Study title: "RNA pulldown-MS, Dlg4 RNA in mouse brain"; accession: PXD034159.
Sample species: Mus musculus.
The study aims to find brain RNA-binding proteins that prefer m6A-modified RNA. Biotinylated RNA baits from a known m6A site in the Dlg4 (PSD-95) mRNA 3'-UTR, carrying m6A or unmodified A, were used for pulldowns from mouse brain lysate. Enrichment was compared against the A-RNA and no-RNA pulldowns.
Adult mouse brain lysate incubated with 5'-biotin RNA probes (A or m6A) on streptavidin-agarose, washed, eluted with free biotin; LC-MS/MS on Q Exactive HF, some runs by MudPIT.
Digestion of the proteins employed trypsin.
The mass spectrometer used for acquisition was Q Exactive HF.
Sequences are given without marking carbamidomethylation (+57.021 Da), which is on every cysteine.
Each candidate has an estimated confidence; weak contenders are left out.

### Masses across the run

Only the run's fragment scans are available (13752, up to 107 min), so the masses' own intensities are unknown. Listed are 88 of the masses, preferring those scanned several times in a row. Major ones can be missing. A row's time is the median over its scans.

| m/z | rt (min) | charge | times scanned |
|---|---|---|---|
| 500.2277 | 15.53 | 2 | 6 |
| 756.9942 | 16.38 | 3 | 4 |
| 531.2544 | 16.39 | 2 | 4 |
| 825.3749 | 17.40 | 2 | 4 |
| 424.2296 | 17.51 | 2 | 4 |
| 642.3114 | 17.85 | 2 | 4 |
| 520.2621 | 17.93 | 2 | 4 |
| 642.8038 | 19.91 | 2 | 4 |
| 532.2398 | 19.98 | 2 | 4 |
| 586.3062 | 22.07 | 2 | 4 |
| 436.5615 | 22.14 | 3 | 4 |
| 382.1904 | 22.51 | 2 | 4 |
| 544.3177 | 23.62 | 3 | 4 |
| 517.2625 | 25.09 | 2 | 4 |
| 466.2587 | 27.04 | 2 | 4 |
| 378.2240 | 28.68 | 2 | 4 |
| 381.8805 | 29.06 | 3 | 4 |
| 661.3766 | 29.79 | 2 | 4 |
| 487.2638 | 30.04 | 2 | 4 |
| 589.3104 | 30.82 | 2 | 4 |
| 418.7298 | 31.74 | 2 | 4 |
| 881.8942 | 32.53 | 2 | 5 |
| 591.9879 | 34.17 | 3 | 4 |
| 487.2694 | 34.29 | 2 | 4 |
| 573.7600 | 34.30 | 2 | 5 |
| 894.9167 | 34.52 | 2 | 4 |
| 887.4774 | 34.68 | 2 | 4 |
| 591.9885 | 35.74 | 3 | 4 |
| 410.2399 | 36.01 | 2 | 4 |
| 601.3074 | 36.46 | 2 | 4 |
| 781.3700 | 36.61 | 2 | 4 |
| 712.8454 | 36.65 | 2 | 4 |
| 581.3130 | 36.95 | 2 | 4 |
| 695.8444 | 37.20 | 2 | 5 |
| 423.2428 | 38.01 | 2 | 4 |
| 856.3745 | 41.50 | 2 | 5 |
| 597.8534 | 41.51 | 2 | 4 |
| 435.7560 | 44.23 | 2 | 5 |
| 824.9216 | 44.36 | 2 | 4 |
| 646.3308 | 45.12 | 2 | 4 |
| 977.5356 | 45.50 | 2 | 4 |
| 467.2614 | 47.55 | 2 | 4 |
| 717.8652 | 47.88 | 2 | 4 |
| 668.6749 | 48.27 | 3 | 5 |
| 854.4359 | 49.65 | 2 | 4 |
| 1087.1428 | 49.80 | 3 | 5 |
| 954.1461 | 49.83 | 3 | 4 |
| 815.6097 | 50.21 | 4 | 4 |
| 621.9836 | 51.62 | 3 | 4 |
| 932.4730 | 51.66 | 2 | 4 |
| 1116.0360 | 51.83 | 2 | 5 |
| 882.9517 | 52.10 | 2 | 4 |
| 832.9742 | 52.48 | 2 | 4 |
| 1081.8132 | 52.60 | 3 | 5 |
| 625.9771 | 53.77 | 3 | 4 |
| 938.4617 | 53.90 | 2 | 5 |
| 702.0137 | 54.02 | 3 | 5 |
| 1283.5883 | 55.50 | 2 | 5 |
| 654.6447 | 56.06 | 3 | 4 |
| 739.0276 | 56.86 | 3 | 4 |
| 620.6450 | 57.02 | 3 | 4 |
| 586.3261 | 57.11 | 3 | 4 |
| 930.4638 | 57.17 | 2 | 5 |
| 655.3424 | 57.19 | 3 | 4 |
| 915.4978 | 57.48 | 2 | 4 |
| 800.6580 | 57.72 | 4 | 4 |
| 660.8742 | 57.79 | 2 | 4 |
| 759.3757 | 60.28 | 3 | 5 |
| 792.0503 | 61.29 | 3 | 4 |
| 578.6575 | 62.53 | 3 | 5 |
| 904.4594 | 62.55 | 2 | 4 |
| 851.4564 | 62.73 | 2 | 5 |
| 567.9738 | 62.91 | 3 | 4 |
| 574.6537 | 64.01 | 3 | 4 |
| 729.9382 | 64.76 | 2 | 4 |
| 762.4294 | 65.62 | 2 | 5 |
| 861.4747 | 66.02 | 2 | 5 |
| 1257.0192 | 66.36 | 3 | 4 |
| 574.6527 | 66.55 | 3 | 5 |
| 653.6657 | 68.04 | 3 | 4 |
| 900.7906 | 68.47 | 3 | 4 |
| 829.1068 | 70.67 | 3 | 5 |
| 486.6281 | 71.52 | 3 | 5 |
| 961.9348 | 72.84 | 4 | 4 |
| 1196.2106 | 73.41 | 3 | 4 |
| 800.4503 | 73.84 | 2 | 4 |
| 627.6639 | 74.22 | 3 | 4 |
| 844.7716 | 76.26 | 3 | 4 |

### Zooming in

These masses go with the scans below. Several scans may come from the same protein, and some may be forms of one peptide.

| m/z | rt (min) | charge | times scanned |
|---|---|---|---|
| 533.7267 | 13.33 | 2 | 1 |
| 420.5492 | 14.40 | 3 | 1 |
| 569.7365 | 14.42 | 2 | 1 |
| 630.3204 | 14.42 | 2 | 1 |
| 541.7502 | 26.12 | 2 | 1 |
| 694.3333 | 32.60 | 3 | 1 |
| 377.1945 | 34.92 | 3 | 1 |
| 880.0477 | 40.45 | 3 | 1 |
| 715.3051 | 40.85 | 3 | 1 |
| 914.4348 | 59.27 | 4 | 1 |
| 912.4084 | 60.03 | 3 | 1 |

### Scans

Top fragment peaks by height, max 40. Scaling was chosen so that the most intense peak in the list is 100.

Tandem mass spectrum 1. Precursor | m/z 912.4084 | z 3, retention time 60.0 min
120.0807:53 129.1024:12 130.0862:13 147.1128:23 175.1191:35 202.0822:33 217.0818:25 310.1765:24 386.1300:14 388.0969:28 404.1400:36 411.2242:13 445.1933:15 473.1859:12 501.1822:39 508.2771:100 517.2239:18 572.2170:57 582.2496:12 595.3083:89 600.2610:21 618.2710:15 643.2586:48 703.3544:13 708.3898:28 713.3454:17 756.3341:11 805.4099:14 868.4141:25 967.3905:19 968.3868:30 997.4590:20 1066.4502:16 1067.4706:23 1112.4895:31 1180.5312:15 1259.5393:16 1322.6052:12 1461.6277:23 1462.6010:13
Call: SNSDITISELDVDSFDECISPTYK
Assignment confidence: 99%
Protein: Signal-induced proliferation-associated 1-like protein 1 (Sipa1l1, Q8C0T5)
Labelled peaks: y4 (508.2771), y5 (595.3083), imm F (120.0807), b4 (404.1400), b2 (202.0822), y9 (1112.4895), y6 (708.3898), internal SE (217.0818), y7 (868.4141), y2 (310.1765), y1 (147.1128), y12 (1461.6277), b6-H2O (600.2610), y8 (997.4590), b5 (517.2239), b7-H2O (713.3454), y10 (1259.5393), internal SELD (445.1933), b6 (618.2710), b4-H2O (386.1300), y3 (411.2242), y1-NH3 (130.0862), y1-H2O (129.1024)

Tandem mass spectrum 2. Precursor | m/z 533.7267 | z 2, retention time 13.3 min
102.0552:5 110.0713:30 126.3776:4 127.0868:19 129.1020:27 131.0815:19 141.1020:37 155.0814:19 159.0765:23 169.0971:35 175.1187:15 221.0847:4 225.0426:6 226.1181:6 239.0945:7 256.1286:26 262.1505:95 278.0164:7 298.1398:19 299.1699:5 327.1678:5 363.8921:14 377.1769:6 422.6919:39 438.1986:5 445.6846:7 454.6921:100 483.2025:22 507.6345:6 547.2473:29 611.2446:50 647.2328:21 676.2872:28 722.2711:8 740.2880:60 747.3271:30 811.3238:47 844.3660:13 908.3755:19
Call: TGPAESM[Oxidation]DSR
Assignment confidence: 99%
Protein: Signal-induced proliferation-associated 1-like protein 1 (Sipa1l1, Q8C0T5)
Labelled peaks: y8++ (454.6921), y2 (262.1505), y6 (740.2880), y5 (611.2446), y7 (811.3238), y8-CH4SO++ (422.6919), internal PA-CO (141.1020), internal PA (169.0971), y7-CH4SO (747.3271), y5-CH4SO (547.2473), y6-CH4SO (676.2872), b3 (256.1286), b2 (159.0765), y9++ (483.2025), internal PAESM[Oxidation]D (647.2328), internal GP (155.0814), a2 (131.0815), internal PAE (298.1398), internal GP-CO (127.0868), y8 (908.3755), y1 (175.1187), y6-H2O (722.2711), y8-H2O++ (445.6846), y3 (377.1769), internal GPA (226.1181), b4 (327.1678), imm E (102.0552), a4 (299.1699), b5-H2O (438.1986)

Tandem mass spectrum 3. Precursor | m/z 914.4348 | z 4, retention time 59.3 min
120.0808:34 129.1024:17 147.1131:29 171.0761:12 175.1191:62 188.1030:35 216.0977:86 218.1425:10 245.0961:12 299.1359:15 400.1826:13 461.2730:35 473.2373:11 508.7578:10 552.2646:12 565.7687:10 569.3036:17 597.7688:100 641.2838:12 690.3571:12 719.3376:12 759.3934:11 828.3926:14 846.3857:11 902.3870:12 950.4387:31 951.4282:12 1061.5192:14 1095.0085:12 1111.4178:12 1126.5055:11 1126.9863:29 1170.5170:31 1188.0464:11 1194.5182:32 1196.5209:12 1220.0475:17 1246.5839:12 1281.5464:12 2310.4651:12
Call: NTTTGASAAAVASLVSGPLSHSASFSSPM[Oxidation]GSTEDLNSK with an M+1 precursor
Assignment confidence: 60%
Protein: Signal-induced proliferation-associated 1-like protein 1 (Sipa1l1, Q8C0T5), if the peptide is right
Labelled peaks: y11++ (597.7688), b2 (216.0977), a2 (188.1030), y4 (461.2730), imm F (120.0808), y11 (1194.5182), y9 (950.4387), y1 (147.1131), y1-H2O (129.1024), b3-H2O (299.1359), b10-H2O (828.3926), b24-NH3++ (1061.5192), b4-H2O (400.1826), y12++ (641.2838), y12 (1281.5464), internal PM[Oxidation] (245.0961), b10 (846.3857), y22++ (1126.5055), y11-CH4SO++ (565.7687)

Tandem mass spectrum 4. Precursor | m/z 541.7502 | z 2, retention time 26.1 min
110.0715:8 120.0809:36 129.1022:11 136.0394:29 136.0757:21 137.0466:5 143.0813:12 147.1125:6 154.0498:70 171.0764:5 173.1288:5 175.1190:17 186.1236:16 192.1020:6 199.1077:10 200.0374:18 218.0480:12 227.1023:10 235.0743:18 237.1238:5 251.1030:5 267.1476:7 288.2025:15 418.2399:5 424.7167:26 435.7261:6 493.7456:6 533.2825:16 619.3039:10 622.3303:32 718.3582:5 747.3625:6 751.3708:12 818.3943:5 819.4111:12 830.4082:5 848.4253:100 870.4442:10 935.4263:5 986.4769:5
Call: SM[Oxidation]PEGFGVSR
Assignment confidence: 99%
Protein: Signal-induced proliferation-associated 1-like protein 1 (Sipa1l1, Q8C0T5)
Labelled peaks: y8 (848.4253), imm F (120.0809), y6 (622.3303), y8++ (424.7167), b2 (235.0743), y1 (175.1190), y7 (751.3708), internal PE (227.1023), internal PE-CO (199.1077), b2-CH4SO (171.0764), y4 (418.2399), y8-H2O (830.4082)

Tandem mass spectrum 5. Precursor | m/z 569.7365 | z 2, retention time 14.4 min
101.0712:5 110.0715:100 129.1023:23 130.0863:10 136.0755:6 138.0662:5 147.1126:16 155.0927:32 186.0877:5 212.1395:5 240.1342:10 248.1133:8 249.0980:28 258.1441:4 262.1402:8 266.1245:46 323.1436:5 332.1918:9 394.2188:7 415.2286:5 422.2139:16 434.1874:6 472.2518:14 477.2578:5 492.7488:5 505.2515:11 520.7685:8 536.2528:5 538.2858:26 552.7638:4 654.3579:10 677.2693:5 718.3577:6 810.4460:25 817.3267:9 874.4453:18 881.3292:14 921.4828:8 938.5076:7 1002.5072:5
Call: GSLGM[Oxidation]DQGDDK
Assignment confidence: 90%
Protein: Signal-induced proliferation-associated 1-like protein 1 (Sipa1l1, Q8C0T5)
Labelled peaks: y1-H2O (129.1023), y1 (147.1126), y8 (881.3292), b3-H2O (240.1342), y1-NH3 (130.0863), y8-CH4SO (817.3267), y2 (262.1402), y4 (434.1874), y6 (677.2693), imm Q (101.0712), b3 (258.1441)

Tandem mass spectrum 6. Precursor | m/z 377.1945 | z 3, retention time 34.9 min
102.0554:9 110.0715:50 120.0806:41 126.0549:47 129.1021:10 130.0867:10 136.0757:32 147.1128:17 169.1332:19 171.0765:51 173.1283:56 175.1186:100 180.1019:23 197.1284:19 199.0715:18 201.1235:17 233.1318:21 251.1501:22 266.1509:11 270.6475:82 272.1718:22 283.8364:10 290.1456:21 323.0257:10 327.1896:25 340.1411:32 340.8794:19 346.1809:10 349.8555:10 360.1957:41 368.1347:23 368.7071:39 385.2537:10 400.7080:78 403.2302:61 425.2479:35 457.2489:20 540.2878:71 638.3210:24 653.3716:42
Call: ESLM[Oxidation]LHLDR
Assignment confidence: 99%
Protein: Signal-induced proliferation-associated 1-like protein 1 (Sipa1l1, Q8C0T5)
Labelled peaks: y1 (175.1186), y4++ (270.6475), y6++ (400.7080), y4 (540.2878), y3 (403.2302), internal SL-CO (173.1283), imm H (110.0715), y5 (653.3716), y6-CH4SO++ (368.7071), y7-CH4SO++ (425.2479), y5++ (327.1896), internal LH (251.1501), y2 (290.1456), y7++ (457.2489), b2-H2O (199.0715), internal SL (201.1235), a1 (102.0554)

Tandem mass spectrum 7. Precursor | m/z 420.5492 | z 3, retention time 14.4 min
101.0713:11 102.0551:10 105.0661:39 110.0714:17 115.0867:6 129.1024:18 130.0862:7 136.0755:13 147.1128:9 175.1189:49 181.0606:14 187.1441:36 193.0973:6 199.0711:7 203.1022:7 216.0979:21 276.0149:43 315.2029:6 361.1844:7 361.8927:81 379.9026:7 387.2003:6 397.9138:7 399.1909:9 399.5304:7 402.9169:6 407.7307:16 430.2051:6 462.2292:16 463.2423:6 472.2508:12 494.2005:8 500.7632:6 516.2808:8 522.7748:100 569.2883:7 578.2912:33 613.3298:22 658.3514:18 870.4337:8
Call: SQTERPVTADR
Assignment confidence: 99%
Protein: Signal-induced proliferation-associated 1-like protein 1 (Sipa1l1, Q8C0T5)
Labelled peaks: y9++ (522.7748), y1 (175.1189), y10-NH3++ (578.2912), b2 (216.0979), y6 (658.3514), y4 (462.2292), y7++ (407.7307), y8++ (472.2508), imm Q (101.0713), imm E (102.0551), b2-NH3 (199.0711), y3 (361.1844), internal TER (387.2003), y8-H2O++ (463.2423)

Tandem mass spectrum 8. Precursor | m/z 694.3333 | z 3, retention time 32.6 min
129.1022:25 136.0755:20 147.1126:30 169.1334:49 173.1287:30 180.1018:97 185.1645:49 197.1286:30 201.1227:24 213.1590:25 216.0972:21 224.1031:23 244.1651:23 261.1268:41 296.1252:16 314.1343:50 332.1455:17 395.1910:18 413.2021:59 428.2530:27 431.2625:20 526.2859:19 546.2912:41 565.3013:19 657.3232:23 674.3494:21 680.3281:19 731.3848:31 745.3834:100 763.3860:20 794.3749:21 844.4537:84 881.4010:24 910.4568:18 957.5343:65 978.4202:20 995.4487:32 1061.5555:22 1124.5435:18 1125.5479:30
Call: GSPVSQGSSVSLNSNDSAM[Oxidation]LK
Assignment confidence: 90%
Protein: Signal-induced proliferation-associated 1-like protein 1 (Sipa1l1, Q8C0T5)
Labelled peaks: y9 (995.4487), y1 (147.1126), y1-H2O (129.1022), y8 (881.4010), b3-H2O (224.1031), y7 (794.3749), y9-NH3 (978.4202), y5 (565.3013), y6 (680.3281)

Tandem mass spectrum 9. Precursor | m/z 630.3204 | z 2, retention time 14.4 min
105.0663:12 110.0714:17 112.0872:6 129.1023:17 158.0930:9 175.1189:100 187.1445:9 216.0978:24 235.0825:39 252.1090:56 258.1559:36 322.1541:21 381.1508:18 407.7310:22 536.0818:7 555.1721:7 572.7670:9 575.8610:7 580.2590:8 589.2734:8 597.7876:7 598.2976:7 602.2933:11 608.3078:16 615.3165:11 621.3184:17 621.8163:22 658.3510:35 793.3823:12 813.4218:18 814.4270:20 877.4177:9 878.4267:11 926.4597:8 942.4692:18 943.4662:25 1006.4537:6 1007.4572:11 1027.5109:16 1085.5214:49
Same neutral mass as scan 7, at another charge and at about the same time. The peaks in common include that scan's b2, y1, y6 and y7++.
Call: SQTERPVTADR
Assignment confidence: 90%
Protein: Signal-induced proliferation-associated 1-like protein 1 (Sipa1l1, Q8C0T5)
Labelled peaks: y1 (175.1189), b10 (1085.5214), y6 (658.3510), b2 (216.0978), y7++ (407.7310), precursor-H2O++ M+1 (621.8163), precursor-H2O++ (621.3184), y9-NH3 (1027.5109), b5 (602.2933), y1-NH3 (158.0930), imm R-NH3 (112.0872)

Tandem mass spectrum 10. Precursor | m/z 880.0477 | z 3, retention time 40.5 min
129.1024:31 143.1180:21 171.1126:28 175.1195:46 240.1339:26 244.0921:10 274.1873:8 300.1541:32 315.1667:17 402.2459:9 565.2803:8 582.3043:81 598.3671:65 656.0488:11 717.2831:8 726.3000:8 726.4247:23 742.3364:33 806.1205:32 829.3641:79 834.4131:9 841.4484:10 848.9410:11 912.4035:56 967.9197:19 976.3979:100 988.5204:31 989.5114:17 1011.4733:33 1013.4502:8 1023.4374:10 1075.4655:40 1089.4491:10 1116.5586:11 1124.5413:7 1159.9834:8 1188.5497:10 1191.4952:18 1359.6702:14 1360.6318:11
Call: GSLGM[Oxidation]DQGDDKSNELVM[Oxidation]SCPYFR
Assignment confidence: 90%
Protein: Signal-induced proliferation-associated 1-like protein 1 (Sipa1l1, Q8C0T5)
Labelled peaks: y7 (976.3979), y4 (582.3043), y6 (829.3641), y7-CH4SO (912.4035), y1 (175.1195), y8 (1075.4655), y8-CH4SO (1011.4733), y5 (742.3364), internal LG (171.1126), b3-H2O (240.1339), internal LG-CO (143.1180), b4 (315.1667), internal DQ (244.0921), y9 (1188.5497), y4-NH3 (565.2803), b14-NH3++ (717.2831)

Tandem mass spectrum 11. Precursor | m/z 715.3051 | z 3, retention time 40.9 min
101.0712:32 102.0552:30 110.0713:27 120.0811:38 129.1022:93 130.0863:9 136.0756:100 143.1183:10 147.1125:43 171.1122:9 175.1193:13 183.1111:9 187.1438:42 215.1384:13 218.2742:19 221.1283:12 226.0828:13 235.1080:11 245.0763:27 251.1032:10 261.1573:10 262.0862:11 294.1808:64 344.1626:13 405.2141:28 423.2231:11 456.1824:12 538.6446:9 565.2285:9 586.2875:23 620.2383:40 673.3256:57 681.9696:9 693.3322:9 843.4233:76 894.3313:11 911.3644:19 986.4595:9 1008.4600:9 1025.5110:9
Call: MPVM[Dioxidation]EYQM[Oxidation]NEGISYEFK
Assignment confidence: 50%
Other candidates: M[Dioxidation]PVMEYQM[Oxidation]NEGISYEFK - 35%
The fragments leave the site open.
Protein: Signal-induced proliferation-associated 1-like protein 1 (Sipa1l1, Q8C0T5)
Labelled peaks under the best match: imm Y (136.0756), y1-H2O (129.1022), y7 (843.4233), y2 (294.1808), y1 (147.1125), b5 (620.2383), imm F (120.0811), imm Q (101.0712), imm E (102.0552), y3-H2O (405.2141), y4 (586.2875), b7 (911.3644), y3 (423.2231), b7-NH3 (894.3313), internal M[Oxidation]N (262.0862), internal GI-CO (143.1183), internal SY (251.1032), y1-NH3 (130.0863), internal GI (171.1122)

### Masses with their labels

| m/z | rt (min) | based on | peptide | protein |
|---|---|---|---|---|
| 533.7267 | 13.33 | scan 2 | TGPAESM[Oxidation]DSR | Sipa1l1 |
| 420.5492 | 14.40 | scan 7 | SQTERPVTADR | Sipa1l1 |
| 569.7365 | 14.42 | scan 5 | GSLGM[Oxidation]DQGDDK | Sipa1l1 |
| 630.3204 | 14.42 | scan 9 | SQTERPVTADR | Sipa1l1 |
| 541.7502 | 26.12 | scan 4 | SM[Oxidation]PEGFGVSR | Sipa1l1 |
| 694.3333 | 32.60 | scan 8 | GSPVSQGSSVSLNSNDSAM[Oxidation]LK | Sipa1l1 |
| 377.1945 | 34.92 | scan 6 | ESLM[Oxidation]LHLDR | Sipa1l1 |
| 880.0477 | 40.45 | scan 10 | GSLGM[Oxidation]DQGDDKSNELVM[Oxidation]SCPYFR | Sipa1l1 |
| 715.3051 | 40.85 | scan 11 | MPVM[Dioxidation]EYQM[Oxidation]NEGISYEFK (site uncertain) | Sipa1l1 |
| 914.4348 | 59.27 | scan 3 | NTTTGASAAAVASLVSGPLSHSASFSSPM[Oxidation]GSTEDLNSK with an M+1 precursor (uncertain) | Sipa1l1, if the peptide is right |
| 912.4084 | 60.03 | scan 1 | SNSDITISELDVDSFDECISPTYK | Sipa1l1 |

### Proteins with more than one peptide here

- Scans 1, 2, 4, 5, 6, 7, 8, 9, 10 and 11: 9 peptides of Signal-induced proliferation-associated 1-like protein 1 (Sipa1l1, Q8C0T5). These scans cover residues 7-17, 113-133, 143-152, 174-197, 396-418, 468-476, 1043-1059 and 1170-1179 of its 1782 residues. Scan 3 may belong here too.